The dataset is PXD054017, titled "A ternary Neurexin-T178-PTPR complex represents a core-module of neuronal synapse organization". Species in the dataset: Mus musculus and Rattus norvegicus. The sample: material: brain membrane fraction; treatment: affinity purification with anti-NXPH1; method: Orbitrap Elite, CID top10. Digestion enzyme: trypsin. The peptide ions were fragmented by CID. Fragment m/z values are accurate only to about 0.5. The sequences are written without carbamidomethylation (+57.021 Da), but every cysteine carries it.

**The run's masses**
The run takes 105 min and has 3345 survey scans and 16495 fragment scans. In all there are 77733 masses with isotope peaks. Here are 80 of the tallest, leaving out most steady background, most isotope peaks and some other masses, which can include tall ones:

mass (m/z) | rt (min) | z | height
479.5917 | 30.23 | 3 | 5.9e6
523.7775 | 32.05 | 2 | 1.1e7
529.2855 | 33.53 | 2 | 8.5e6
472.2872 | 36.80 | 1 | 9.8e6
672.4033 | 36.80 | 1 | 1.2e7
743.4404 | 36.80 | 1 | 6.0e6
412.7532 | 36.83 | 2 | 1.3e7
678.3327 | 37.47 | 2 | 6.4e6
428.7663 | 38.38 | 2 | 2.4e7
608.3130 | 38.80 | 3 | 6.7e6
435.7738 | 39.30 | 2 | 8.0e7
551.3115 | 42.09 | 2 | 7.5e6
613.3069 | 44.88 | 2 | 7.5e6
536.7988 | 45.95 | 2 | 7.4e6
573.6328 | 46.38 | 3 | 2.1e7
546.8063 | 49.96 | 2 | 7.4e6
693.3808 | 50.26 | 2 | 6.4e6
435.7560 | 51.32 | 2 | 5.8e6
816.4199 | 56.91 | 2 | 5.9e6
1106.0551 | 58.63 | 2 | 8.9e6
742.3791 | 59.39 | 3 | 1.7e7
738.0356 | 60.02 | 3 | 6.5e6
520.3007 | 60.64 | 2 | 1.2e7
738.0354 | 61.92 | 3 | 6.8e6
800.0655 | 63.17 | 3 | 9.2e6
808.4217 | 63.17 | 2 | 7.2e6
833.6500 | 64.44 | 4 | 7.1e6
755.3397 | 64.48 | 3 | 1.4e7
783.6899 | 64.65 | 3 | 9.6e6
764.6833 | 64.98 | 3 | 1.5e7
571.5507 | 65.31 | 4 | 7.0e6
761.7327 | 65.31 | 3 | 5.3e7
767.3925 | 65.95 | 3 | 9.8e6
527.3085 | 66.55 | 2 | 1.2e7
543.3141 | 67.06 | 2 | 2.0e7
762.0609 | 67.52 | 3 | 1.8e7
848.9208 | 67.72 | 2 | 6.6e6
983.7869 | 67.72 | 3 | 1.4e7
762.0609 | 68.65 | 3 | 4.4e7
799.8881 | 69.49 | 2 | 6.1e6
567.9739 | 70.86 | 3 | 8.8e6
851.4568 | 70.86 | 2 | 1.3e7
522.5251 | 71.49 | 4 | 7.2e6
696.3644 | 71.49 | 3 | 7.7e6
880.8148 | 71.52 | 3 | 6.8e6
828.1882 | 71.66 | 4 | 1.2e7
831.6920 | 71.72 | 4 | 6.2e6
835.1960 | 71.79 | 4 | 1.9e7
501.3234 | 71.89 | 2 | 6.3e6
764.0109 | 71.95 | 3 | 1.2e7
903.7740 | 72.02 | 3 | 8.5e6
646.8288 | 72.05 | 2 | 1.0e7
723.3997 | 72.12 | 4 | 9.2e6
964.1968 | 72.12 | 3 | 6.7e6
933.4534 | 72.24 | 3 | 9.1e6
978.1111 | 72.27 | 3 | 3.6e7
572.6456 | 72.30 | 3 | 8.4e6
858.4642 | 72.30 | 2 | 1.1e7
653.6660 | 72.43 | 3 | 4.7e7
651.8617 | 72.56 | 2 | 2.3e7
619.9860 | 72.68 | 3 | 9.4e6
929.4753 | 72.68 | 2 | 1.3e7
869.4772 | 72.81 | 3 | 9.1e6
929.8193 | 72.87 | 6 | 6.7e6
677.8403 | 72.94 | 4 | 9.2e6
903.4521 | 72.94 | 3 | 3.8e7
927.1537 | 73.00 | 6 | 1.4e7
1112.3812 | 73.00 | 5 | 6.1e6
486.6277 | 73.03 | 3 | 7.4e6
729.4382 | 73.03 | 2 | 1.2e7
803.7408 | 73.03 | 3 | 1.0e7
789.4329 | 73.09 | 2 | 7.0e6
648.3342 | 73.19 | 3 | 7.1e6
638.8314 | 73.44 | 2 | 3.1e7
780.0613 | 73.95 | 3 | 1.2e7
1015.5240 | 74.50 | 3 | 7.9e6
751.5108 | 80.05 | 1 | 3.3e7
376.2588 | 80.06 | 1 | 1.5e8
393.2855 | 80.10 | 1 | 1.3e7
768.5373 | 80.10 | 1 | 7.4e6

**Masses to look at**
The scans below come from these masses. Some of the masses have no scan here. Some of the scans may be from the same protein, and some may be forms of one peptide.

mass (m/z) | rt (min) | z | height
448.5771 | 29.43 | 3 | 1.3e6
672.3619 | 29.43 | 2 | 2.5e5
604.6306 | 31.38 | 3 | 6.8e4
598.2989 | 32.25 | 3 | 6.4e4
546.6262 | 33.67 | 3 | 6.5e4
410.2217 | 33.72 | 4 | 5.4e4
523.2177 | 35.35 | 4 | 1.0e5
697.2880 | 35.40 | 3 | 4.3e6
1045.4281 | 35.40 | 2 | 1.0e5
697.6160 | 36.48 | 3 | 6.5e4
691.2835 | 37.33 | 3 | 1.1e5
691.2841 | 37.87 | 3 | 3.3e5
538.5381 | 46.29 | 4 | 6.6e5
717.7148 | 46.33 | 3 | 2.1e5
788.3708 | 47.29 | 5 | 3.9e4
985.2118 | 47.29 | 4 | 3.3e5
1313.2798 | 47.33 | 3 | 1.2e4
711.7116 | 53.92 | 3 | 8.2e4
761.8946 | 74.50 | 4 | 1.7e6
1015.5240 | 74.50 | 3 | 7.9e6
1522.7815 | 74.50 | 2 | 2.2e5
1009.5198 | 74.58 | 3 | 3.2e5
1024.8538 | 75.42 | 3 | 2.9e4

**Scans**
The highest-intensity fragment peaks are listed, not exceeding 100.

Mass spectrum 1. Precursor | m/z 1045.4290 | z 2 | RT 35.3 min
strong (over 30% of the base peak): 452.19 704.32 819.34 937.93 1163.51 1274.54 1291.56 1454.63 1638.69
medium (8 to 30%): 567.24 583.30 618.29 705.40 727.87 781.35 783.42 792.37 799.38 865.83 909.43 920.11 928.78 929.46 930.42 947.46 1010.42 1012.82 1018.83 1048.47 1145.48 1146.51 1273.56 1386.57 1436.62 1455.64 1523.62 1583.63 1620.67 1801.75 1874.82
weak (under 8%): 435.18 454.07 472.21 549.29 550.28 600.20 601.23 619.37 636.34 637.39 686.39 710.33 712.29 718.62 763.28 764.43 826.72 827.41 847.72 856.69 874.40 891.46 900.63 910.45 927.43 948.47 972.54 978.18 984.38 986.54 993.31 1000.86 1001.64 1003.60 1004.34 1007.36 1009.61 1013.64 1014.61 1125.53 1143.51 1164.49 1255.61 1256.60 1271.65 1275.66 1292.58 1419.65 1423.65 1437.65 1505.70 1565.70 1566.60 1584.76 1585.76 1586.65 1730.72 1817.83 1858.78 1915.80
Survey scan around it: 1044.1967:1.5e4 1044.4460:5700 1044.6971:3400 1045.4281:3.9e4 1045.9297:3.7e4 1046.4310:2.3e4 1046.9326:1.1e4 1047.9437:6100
Identified fragments: 452.19 y4+, 567.24 y5+ +D, 704.32 y6+ +H, 819.34 y7+ +D, 947.46 y8+ +Q, 1048.47 y9+ +T, 1163.51 y10+ +D, 1291.56 y11+ +Q, 1454.63 y12+ +Y, 727.87 y12++, 1583.63 y13+ +E, 792.37 y13++, 1730.72 y14+ +F, 865.83 y14++, 1817.83 y15+ +S, 1874.82 y16+ +G, 937.93 y16++, 636.34 b6+, 799.38 b7+ +Y, 927.43 b8+ +Q, 1143.51 b10+ +DT, 1271.65 b11+ +Q, 1386.57 b12+ +D, 1523.62 b13+ +H, 1638.69 b14+ +D, 1801.75 b15+ +Y, 1858.78 b16+ +G, 1915.80 b17+ +G, 435.18 y4-NH3+, 549.29 y5-H2O+, 550.28 y5-NH3+, 686.39 y6-H2O+, 929.46 y8-H2O+, 1145.48 y10-H2O+, 1273.56 y11-H2O+, 1274.54 y11-NH3+, 1436.62 y12-H2O+, 1565.70 y13-H2O+, 783.42 y13-H2O++, 618.29 b6-H2O+, 781.35 b7-H2O+, 909.43 b8-H2O+, 1125.53 b10-H2O+, 1505.70 b13-H2O+, 1620.67 b14-H2O+, 705.40 y6+ isotope, 948.47 y8+ isotope, 1164.49 y10+ isotope, 1275.66 y11-NH3+ isotope, 1292.58 y11+ isotope, 1455.64 y12+ isotope, 1584.76 y13+ isotope
ID: SQGSFEYQDTQDHDYGGR
Probability: 0.99

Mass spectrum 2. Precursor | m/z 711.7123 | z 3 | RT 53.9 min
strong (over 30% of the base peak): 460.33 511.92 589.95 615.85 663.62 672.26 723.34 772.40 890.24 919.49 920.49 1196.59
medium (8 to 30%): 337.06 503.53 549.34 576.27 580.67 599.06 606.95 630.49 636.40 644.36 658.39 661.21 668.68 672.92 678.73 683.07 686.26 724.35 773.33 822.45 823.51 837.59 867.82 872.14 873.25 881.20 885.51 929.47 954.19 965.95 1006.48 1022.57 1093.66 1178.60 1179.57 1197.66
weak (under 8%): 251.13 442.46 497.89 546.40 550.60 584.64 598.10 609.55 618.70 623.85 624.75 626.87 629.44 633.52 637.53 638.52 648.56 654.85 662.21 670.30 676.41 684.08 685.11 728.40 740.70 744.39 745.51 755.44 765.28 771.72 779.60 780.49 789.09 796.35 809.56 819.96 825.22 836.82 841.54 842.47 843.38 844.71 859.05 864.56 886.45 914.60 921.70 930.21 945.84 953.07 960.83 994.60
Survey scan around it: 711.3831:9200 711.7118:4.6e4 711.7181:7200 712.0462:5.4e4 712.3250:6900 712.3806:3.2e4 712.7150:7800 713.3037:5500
Identified fragments: none
ID: not identified

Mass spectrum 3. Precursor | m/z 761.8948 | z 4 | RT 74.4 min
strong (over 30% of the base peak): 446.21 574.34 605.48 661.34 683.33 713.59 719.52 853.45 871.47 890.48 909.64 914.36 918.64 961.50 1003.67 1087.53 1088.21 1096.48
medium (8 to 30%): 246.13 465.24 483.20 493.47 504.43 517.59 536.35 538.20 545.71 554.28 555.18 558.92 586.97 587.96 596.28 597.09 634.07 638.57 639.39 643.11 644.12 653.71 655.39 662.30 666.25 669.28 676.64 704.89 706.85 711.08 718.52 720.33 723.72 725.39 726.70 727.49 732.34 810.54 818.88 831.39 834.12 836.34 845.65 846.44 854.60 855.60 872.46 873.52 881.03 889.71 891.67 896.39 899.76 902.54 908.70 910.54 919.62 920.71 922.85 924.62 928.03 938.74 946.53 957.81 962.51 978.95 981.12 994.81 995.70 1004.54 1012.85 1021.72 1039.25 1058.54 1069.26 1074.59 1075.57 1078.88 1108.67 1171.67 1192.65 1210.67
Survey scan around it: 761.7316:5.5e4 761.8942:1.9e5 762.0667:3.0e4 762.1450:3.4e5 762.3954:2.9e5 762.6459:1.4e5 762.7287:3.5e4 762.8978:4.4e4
Identified fragments: 246.13 y2+ +AR, 446.21 y4+ +SI, 574.34 y5+ +Q, 661.34 y6+ +S, 890.48 y8+ +QT, 918.64 y17++, 1039.25 y20++ +AGL, 1087.53 y21++ +P, 483.20 b5+, 554.28 b6+ +A, 683.33 b7+ +E, 871.47 b9+ +ST, 1096.48 b12+ +PAG, 605.48 b13++ +L, 704.89 b16++ +GAA, 1021.72 b21++, 465.24 b5-H2O+, 853.45 b9-H2O+, 1003.67 y19++ or y9+, 1192.65 b24++ or b13-NH3+, 555.18 b6+ isotope, 891.67 y8+ isotope
ID: ASQPVAESTPAGLGAAVYEEILQTSQSIAR
Probability: 0.99

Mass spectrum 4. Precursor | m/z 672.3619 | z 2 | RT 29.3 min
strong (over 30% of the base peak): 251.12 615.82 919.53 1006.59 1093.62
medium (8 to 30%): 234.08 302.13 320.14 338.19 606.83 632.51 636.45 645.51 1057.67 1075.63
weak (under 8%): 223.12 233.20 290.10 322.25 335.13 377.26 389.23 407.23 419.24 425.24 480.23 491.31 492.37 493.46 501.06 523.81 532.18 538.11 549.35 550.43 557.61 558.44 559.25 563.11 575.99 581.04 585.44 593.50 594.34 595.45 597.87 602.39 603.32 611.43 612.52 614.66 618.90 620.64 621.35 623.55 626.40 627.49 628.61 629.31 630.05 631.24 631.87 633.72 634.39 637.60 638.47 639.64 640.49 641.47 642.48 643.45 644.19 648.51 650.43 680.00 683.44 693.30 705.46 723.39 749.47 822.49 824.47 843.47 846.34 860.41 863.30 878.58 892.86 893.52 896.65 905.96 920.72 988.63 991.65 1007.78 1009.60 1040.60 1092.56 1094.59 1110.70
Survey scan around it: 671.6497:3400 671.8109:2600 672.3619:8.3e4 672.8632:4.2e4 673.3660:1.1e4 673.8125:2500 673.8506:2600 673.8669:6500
Identified fragments: 234.08 y2+ +SK, 335.13 y3+ +T, 549.35 y5+ +TL, 636.45 y6+ +S, 723.39 y7+ +S, 822.49 y8+ +V, 919.53 y9+ +P, 1006.59 y10+ +S, 1093.62 y11+ +S, 615.82 y12++ +H, 251.12 b2+ +LH, 338.19 b3+ +S, 425.24 b4+ +S, 621.35 b6+ +PV, 1009.60 b10+, 1110.70 b11+ +T, 705.46 y7-H2O+, 988.63 y10-H2O+, 1075.63 y11-H2O+, 606.83 y12-H2O++, 320.14 b3-H2O+, 407.23 b4-H2O+, 1092.56 b11-H2O+, 637.60 y6+ isotope, 920.72 y9+ isotope, 1007.78 y10+ isotope, 1094.59 y11+ isotope
ID: LHSSPVSSTLTSK
Probability: 0.99

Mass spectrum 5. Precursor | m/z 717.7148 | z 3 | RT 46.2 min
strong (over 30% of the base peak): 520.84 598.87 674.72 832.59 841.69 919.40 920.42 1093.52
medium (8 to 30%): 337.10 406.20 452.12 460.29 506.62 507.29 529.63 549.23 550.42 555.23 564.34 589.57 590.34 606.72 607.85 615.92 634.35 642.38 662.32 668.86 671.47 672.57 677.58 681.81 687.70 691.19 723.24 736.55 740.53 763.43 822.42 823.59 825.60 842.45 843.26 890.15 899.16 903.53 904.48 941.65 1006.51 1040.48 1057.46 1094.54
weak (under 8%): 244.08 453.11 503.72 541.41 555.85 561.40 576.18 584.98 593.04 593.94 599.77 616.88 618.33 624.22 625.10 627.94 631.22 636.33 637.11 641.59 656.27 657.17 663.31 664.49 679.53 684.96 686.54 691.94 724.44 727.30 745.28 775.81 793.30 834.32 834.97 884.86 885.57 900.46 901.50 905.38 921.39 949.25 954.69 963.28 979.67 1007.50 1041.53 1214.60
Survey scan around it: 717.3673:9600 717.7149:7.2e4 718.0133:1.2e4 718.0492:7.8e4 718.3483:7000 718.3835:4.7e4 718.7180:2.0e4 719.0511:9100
Relative to scan 4, the neutral mass is about 807.41 Da heavier. The peaks in common include that scan's y5+, y6+, y7+, y8+, y9+, y10+, y11+ and y12++.
Identified fragments: 549.23 y5+, 636.33 y6+ +S, 723.24 y7+ +S, 822.42 y8+ +V, 919.40 y9+ +P, 460.29 y9++, 1006.51 y10+ +S, 503.72 y10++, 1093.52 y11+ +S, 615.92 y12++ +H, 672.57 y13++ +L, 736.55 y14++ +K, 841.69 y16++ +PL, 899.16 y17++ +D, 642.38 y18+++ +Q, 674.72 y19+++ +P, 618.33 y6-H2O+, 901.50 y9-H2O+, 832.59 y16-H2O++, 337.10 b3-H2O+, 452.12 b4-H2O+, 662.32 b6-H2O+, 1040.48 b9-H2O+, 564.34 b10-H2O++, 607.85 b11-H2O++, 663.31 b6-H2O+ isotope, 724.44 y7+ isotope, 920.42 y9+ isotope, 1007.50 y10+ isotope, 1094.54 y11+ isotope
ID: EPQDPLKLHSSPVSSTLTSK
Probability: 0.99

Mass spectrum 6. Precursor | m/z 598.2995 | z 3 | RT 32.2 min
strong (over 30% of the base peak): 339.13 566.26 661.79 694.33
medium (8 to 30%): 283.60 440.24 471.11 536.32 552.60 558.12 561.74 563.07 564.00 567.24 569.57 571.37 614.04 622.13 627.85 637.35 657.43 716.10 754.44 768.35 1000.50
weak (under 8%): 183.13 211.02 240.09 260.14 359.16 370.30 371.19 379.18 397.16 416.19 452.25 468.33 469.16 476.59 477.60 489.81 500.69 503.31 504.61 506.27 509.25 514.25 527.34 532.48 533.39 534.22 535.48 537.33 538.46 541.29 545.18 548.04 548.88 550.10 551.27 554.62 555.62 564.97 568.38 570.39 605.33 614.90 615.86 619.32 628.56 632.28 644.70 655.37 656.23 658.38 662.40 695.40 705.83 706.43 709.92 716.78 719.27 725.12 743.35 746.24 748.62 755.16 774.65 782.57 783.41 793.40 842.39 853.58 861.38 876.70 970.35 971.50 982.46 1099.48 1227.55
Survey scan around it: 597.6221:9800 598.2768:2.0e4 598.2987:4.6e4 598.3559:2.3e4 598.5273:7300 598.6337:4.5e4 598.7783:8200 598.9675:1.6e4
Identified fragments: 566.26 y5+, 283.60 y5++, 637.35 y6+ +A, 694.33 y7+ +G, 793.40 y8+ +V, 563.07 y11++ +DSE, 768.35 y16++, 468.33 b4+, 1000.50 b10+, 1099.48 b11+ +V, 1227.55 b13+ +GA, 614.04 b13++, 440.24 a4+, 567.24 y5+ isotope, 695.40 y7+ isotope
ID: EKPLSGGDSEVGAPQPS(-h2o)R
Probability: 0.70

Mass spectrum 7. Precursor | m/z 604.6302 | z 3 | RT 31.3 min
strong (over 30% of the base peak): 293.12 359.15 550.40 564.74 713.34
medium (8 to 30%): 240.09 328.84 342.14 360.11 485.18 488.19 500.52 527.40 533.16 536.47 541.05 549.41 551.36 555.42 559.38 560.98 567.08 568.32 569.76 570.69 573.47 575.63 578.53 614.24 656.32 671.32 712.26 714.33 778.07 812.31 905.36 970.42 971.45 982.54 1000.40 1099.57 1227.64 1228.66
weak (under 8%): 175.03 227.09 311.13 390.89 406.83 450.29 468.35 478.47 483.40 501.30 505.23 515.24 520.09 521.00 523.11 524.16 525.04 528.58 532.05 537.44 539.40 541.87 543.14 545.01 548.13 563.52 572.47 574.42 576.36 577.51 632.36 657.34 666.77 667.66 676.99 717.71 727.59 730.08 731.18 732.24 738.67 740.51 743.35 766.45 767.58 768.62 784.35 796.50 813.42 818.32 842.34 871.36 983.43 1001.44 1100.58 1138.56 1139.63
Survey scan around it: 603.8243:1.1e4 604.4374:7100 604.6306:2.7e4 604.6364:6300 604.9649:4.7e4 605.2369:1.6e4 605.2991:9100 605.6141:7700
Identified fragments: 175.03 y1+ +R, 359.15 y3+ +PS, 488.19 y4+ +Q(deam), 293.12 y5++ +P, 656.32 y6+ +A, 328.84 y6++, 713.34 y7+ +G, 812.31 y8+ +V, 778.07 y16++, 468.35 b4+, 555.42 b5+ +S, 784.35 b8+ +GGD, 871.36 b9+ +S, 1000.40 b10+ +E, 1099.57 b11+ +V, 550.40 b11++, 1227.64 b13+ +GA, 614.24 b13++, 342.14 y3-NH3+, 240.09 b2-H2O+, 450.29 b4-H2O+, 1138.56 b12-H2O+, 569.76 b12-H2O++, 360.11 y3+ isotope, 657.34 y6+ isotope, 714.33 y7+ isotope, 813.42 y8+ isotope, 1001.44 b10+ isotope, 1100.58 b11+ isotope, 1228.66 b13+ isotope
ID: EKPLSGGDSEVGAPQ(deam)PSR
Probability: 0.98

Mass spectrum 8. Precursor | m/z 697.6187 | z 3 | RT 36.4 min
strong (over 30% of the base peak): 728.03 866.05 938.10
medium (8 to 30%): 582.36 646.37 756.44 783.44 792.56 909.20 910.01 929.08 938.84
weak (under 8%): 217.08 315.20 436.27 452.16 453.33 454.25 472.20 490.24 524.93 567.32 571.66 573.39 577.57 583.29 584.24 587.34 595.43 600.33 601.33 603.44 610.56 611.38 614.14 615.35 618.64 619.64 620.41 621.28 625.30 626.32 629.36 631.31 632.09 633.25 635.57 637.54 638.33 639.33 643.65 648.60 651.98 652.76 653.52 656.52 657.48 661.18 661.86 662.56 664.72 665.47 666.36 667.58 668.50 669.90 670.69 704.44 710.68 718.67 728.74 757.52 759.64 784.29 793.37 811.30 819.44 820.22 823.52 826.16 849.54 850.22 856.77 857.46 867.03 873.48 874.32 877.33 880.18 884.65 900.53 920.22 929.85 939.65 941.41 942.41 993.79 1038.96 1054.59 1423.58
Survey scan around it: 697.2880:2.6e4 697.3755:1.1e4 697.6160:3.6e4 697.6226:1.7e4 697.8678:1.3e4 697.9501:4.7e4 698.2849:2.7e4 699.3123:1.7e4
Compared with scan 1, the neutral mass is about 0.99 Da heavier. Recurring here: that scan's y4+, y5+, y7+, y12++, y13++, y14++ and y16++.
Identified fragments: 452.16 y4+, 567.32 y5+ +D, 819.44 y7+ +DH, 524.93 y9++ +TQ, 582.36 y10++ +D, 646.37 y11++ +Q, 728.03 y12++ +Y, 792.56 y13++ +E, 866.05 y14++ +F, 909.20 y15++ +S, 938.10 y16++ +G, 820.22 b14++, 929.08 y16-H2O++, 783.44 y13-H2O++ or b7-NH3+, 453.33 y4+ isotope
ID: SQ(deam)GSFEYQDTQDHDYGGR
Probability: 0.95

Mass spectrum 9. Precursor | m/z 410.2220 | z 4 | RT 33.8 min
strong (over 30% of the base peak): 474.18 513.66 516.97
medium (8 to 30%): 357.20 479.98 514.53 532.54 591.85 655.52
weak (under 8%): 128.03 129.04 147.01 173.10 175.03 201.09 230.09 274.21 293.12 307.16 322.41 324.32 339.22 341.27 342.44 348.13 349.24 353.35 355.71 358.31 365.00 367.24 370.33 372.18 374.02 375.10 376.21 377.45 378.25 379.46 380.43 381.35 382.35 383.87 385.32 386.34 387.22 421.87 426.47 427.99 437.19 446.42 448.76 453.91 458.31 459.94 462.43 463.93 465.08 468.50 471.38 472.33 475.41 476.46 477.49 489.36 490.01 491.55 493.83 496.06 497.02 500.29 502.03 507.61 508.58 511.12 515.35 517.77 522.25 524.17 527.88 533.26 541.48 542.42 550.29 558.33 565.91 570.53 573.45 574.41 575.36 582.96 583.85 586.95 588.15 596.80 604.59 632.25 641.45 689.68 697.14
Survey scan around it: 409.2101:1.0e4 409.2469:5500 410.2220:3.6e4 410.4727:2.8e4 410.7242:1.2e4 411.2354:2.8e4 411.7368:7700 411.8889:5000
Identified fragments: 357.20 y3+ +PLK, 472.33 y4+ +D, 586.95 y10++, 655.52 y11++ +H, 479.98 y12+++ +Q, 201.09 b2+ +VT, 641.45 b11++, 474.18 y12-H2O+++, 513.66 y9++ or y13+++, 358.31 y3+ isotope
ID: VTQHFAKEPQDPLK
Probability: 0.99

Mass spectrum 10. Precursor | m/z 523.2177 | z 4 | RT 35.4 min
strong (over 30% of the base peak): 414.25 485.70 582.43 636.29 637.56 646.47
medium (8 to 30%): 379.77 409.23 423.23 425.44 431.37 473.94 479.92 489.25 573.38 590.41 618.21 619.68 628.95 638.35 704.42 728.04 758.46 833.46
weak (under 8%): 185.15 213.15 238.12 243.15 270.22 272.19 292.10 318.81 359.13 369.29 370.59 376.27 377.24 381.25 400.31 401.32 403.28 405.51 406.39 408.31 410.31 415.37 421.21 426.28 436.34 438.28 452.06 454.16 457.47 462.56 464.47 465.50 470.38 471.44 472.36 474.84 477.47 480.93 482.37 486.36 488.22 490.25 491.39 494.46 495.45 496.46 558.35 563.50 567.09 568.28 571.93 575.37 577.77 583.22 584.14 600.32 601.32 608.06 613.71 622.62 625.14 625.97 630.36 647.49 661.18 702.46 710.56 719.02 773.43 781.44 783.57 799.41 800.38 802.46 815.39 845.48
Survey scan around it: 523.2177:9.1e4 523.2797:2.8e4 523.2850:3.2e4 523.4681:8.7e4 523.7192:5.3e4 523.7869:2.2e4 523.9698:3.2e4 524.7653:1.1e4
Same neutral mass as scan 1, at another charge and at about the same time. Recurring here: that scan's b7+, y6+ and y12++.
Identified fragments: 704.42 y6+, 582.43 y10++, 646.47 y11++ +Q, 431.37 y11+++, 728.04 y12++ +Y, 485.70 y12+++, 799.41 b7+, 573.38 y10-H2O++, 489.25 b5-H2O+, 618.21 b6-H2O+, 636.29 b6+ or b11++, 800.38 b7+ isotope
ID: SQGSFEYQDTQDHDYGGR
Probability: 0.99

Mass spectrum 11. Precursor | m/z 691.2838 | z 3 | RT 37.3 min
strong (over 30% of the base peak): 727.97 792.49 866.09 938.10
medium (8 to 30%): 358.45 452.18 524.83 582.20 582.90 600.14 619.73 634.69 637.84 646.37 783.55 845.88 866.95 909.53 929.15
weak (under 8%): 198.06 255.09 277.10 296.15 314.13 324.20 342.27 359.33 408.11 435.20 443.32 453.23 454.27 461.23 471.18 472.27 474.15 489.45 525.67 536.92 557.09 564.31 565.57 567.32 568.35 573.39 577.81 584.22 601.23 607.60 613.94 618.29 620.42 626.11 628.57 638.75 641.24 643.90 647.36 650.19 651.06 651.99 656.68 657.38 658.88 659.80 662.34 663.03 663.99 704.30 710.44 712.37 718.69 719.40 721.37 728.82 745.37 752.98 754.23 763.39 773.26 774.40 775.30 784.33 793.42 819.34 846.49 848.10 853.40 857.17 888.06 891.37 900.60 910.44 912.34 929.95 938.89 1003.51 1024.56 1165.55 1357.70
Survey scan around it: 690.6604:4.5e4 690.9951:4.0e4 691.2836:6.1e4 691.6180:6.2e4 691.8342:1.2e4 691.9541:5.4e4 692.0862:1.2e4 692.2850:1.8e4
Against scan 10, this peptide measures about 18.01 Da lighter. Recurring here: scan 10's y6+, y10++, y11++ and y12++.
Identified fragments: 452.18 y4+, 567.32 y5+ +D, 704.30 y6+ +H, 819.34 y7+ +D, 524.83 y9++ +TQ, 582.20 y10++ +D, 646.37 y11++ +Q, 727.97 y12++ +Y, 792.49 y13++ +E, 866.09 y14++ +F, 938.10 y16++ +GS, 255.09 b3+ +S(-h2o)QG, 342.27 b4+ +S, 618.29 b6+ +FE, 783.55 y13-H2O++, 619.73 y16-H2O+++, 324.20 b4-H2O+, 471.18 b5-H2O+, 600.14 b6-H2O+, 763.39 b7-H2O+, 891.37 b8-H2O+, 909.53 y15++ or b8+, 453.23 y4+ isotope, 568.35 y5+ isotope
ID: S(-h2o)QGSFEYQDTQDHDYGGR
Probability: 0.80
Next best: SQGS(-h2o)FEYQDTQDHDYGGR, probability 0.05

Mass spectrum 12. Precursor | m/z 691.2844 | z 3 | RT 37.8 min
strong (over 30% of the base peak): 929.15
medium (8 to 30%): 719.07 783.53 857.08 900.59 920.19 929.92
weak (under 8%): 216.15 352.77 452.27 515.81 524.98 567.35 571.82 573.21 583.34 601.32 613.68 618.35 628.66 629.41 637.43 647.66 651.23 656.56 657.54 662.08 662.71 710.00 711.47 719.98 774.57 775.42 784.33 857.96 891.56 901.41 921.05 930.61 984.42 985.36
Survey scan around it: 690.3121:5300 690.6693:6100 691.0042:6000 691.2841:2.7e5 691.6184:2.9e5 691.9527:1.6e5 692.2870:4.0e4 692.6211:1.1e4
Compared with scan 1, the neutral mass is about 18.01 Da lighter. The peaks in common include that scan's y4+. Moved by the same mass, divided by the ion's charge: that scan's y12++ to 719.07, y13++ to 783.53, y14++ to 857.08, y16++ to 929.15.
Identified fragments: 452.27 y4+, 515.81 y9++, 637.43 y11++ +QD, 719.07 y12++ +Y, 783.53 y13++ +E, 857.08 y14++ +F, 900.59 y15++ +S, 929.15 y16++ +G
ID: SQGSFEYQDT(-h2o)QDHDYGGR
Probability: 0.65
Next best: SQGSFEYQD(-h2o)TQDHDYGGR, probability 0.20

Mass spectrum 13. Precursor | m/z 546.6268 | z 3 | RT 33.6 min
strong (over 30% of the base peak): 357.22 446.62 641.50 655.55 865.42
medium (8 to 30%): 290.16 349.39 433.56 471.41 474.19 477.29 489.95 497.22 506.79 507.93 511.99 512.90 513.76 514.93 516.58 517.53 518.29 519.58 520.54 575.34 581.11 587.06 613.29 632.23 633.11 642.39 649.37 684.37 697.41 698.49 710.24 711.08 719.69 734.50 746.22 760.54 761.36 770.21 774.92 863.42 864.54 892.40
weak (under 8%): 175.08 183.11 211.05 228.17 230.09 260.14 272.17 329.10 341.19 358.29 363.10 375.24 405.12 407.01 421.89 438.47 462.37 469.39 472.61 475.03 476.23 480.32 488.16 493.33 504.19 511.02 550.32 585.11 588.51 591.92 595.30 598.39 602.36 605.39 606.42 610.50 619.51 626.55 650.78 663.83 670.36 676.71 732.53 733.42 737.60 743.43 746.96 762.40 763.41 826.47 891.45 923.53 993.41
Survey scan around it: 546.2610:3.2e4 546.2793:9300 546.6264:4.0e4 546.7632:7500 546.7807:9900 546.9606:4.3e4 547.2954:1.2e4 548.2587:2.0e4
The same neutral mass as scan 9, at another charge and at about the same time. The peaks in common include scan 9's b11++, y3+, y10++ and y11++.
Identified fragments: 260.14 y2+ +LK, 357.22 y3+ +P, 697.41 y6+ +PQD, 349.39 y6++, 826.47 y7+ +E, 587.06 y10++ +FAK, 655.55 y11++ +H, 719.69 y12++ +Q, 770.21 y13++ +T, 329.10 b3+ +VTQ, 613.29 b5+ +HF, 684.37 b6+ +A, 471.41 b8++ +KE, 641.50 b11++ +PQD, 183.11 b2-H2O+, 595.30 b5-H2O+, 513.76 y9++ or y13+++, 358.29 y3+ isotope, 698.49 y6+ isotope
ID: VTQHFAKEPQDPLK
Probability: 0.99

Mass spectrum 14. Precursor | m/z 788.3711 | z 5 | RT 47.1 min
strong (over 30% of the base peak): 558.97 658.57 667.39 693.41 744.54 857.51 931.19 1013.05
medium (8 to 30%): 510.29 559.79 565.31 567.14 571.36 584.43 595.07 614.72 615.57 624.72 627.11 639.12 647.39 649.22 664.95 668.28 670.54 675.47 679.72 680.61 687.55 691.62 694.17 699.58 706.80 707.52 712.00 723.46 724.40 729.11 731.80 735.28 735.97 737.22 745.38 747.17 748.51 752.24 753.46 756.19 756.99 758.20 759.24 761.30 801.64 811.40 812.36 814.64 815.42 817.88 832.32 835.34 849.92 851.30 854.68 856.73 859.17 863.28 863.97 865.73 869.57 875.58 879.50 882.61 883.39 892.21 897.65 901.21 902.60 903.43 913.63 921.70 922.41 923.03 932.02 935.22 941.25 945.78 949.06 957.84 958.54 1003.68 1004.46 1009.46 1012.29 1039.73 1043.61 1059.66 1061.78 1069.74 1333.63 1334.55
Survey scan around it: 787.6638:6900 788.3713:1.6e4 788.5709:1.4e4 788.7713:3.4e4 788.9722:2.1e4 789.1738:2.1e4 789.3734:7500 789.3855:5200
Identified fragments: 811.40 y9+, 882.61 y10+ +A, 558.97 y12++ +PH, 744.54 y15++ +EEL, 931.19 y19++, 1069.74 y21++ +NY, 761.30 b8+, 1333.63 b13+, 667.39 b13++, 1039.73 b20++, 1334.55 b13+ isotope
ID: SPSTSSTIHSYGQPPTTANYGSQTEELPHAPSGPPGSGR
Probability: 0.90

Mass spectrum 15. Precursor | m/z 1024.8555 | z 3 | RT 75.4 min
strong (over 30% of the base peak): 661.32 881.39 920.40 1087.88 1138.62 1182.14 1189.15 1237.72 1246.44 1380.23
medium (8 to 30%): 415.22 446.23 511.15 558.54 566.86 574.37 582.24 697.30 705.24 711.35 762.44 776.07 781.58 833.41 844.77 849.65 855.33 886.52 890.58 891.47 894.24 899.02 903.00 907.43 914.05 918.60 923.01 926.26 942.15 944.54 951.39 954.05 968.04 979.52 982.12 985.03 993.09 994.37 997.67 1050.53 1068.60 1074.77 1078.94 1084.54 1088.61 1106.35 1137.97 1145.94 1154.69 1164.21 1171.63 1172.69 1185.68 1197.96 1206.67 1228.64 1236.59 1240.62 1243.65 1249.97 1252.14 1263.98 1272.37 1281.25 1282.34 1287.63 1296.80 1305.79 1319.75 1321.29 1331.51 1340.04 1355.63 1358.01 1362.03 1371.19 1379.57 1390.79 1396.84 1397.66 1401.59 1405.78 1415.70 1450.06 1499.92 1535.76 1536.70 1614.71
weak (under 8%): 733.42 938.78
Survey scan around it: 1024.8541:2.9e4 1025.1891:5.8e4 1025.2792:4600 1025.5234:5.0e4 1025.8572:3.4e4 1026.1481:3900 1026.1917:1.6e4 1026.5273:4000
Compared with scan 3, the neutral mass is about 27.99 Da heavier. The peaks in common include scan 3's y4+, y5+, y6+, y8+, y17++ and y21++. Shifted by that mass: scan 3's b5+ to 511.15, b6+ to 582.24, b7+ to 711.35.
Identified fragments: 446.23 y4+, 574.37 y5+ +Q, 661.32 y6+ +S, 762.44 y7+ +T, 890.58 y8+ +Q, 918.60 y17++, 1087.88 y21++, 1246.44 y24++ +EST, 1331.51 y26++ +VA, 511.15 b5+, 582.24 b6+ +A, 711.35 b7+ +E, 1237.72 b13+, 1535.76 b17+, 1206.67 b24++, 1358.01 b27++ +SQS, 1450.06 b29++ +IA, 1228.64 y11-NH3+, 1050.53 b11-NH3+, 891.47 y8+ isotope, 1536.70 b17+ isotope
ID: (fo)-ASQPVAESTPAGLGAAVYEEILQTSQSIAR
Probability: 0.90

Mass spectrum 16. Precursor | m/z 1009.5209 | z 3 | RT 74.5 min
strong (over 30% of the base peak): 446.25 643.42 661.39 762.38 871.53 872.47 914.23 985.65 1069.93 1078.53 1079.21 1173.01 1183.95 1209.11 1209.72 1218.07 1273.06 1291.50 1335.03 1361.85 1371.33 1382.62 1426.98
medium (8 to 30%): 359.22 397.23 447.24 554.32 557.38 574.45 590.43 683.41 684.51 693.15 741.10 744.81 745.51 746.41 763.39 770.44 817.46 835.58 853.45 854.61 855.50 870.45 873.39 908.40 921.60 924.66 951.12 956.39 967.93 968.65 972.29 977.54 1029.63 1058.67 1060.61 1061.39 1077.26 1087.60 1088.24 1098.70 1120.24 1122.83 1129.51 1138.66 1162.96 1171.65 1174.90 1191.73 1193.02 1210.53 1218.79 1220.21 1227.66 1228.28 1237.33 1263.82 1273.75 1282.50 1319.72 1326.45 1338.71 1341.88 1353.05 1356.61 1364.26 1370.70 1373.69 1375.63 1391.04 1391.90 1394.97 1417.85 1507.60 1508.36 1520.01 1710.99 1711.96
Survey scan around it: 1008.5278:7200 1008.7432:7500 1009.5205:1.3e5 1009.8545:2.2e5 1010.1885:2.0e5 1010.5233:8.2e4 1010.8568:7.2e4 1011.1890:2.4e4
Compared with scan 3, this peptide measures about 18.01 Da lighter. Shared peaks include that scan's b6+, b7+, b9+, y4+, y5+ and y6+. Shifted by that mass: that scan's y8+ to 872.47.
Identified fragments: 359.22 y3+ +IAR, 446.25 y4+ +S, 574.45 y5+ +Q, 661.39 y6+ +S, 872.47 y8+ +QT(-h2o), 985.65 y9+ +L, 1098.70 y10+ +I, 1227.66 y11+ +E, 1356.61 y12+ +E, 1520.01 y13+ +Y, 1129.51 y22++, 1173.01 y23++ +S, 1237.33 y24++ +E, 1273.06 y25++ +A, 1370.70 y27++ +PV, 554.32 b6+, 683.41 b7+ +E, 770.44 b8+ +S, 871.53 b9+ +T, 1209.72 b13+, 1183.95 b24++, 1291.50 b26++ +SQ, 1335.03 b27++ +S, 1426.98 b29++ +IA, 557.38 y5-NH3+, 1338.71 y12-H2O+, 853.45 b9-H2O+, 1191.73 b13-H2O+, 1174.90 b24-H2O++, 968.65 b10+ or y9-NH3+, 447.24 y4+ isotope, 684.51 b7+ isotope, 873.39 y8+ isotope, 1210.53 b13+ isotope
ID: ASQPVAESTPAGLGAAVYEEILQT(-h2o)SQSIAR
Probability: 0.50

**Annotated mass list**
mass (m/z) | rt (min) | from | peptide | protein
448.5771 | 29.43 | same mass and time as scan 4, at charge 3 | LHSSPVSSTLTSK | Bsn
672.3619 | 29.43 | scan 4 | LHSSPVSSTLTSK | Bsn
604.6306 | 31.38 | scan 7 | EKPLSGGDSEVGAPQ(deam)PSR | Bsn
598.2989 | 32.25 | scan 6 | EKPLSGGDSEVGAPQPS(-h2o)R (uncertain) | Bsn, if the peptide is right
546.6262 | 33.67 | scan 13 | VTQHFAKEPQDPLK | Bsn
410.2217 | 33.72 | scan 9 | VTQHFAKEPQDPLK | Bsn
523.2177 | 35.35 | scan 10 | SQGSFEYQDTQDHDYGGR | Bsn
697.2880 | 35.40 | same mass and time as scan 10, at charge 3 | SQGSFEYQDTQDHDYGGR | Bsn
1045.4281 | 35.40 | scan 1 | SQGSFEYQDTQDHDYGGR | Bsn
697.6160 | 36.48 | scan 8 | SQ(deam)GSFEYQDTQDHDYGGR | Bsn
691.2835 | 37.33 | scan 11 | S(-h2o)QGSFEYQDTQDHDYGGR (site uncertain) | Bsn
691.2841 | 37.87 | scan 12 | SQGSFEYQDT(-h2o)QDHDYGGR (site uncertain) | Bsn
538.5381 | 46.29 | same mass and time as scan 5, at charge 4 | EPQDPLKLHSSPVSSTLTSK | Bsn
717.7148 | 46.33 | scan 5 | EPQDPLKLHSSPVSSTLTSK | Bsn
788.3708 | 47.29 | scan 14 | SPSTSSTIHSYGQPPTTANYGSQTEELPHAPSGPPGSGR | Bsn
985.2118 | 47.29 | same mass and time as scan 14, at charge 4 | SPSTSSTIHSYGQPPTTANYGSQTEELPHAPSGPPGSGR | Bsn
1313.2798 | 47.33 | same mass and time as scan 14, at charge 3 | SPSTSSTIHSYGQPPTTANYGSQTEELPHAPSGPPGSGR | Bsn
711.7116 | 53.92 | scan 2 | unknown | -
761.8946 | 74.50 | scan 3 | ASQPVAESTPAGLGAAVYEEILQTSQSIAR | Bsn
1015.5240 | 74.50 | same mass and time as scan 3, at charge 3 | ASQPVAESTPAGLGAAVYEEILQTSQSIAR | Bsn
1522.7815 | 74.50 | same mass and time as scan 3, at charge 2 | ASQPVAESTPAGLGAAVYEEILQTSQSIAR | Bsn
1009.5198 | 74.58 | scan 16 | ASQPVAESTPAGLGAAVYEEILQT(-h2o)SQSIAR (uncertain) | Bsn, if the peptide is right
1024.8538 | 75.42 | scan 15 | (fo)-ASQPVAESTPAGLGAAVYEEILQTSQSIAR | Bsn

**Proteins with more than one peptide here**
- Scans 1, 3, 4, 5, 7, 8, 9, 10, 11, 12, 13, 14 and 15: 7 peptides of Protein bassoon (Bsn, O88737). These scans cover residues 1233-1280, 1353-1379, 1414-1452 and 1456-1473 of its 3942 residues. Scans 6 and 16 may belong here too.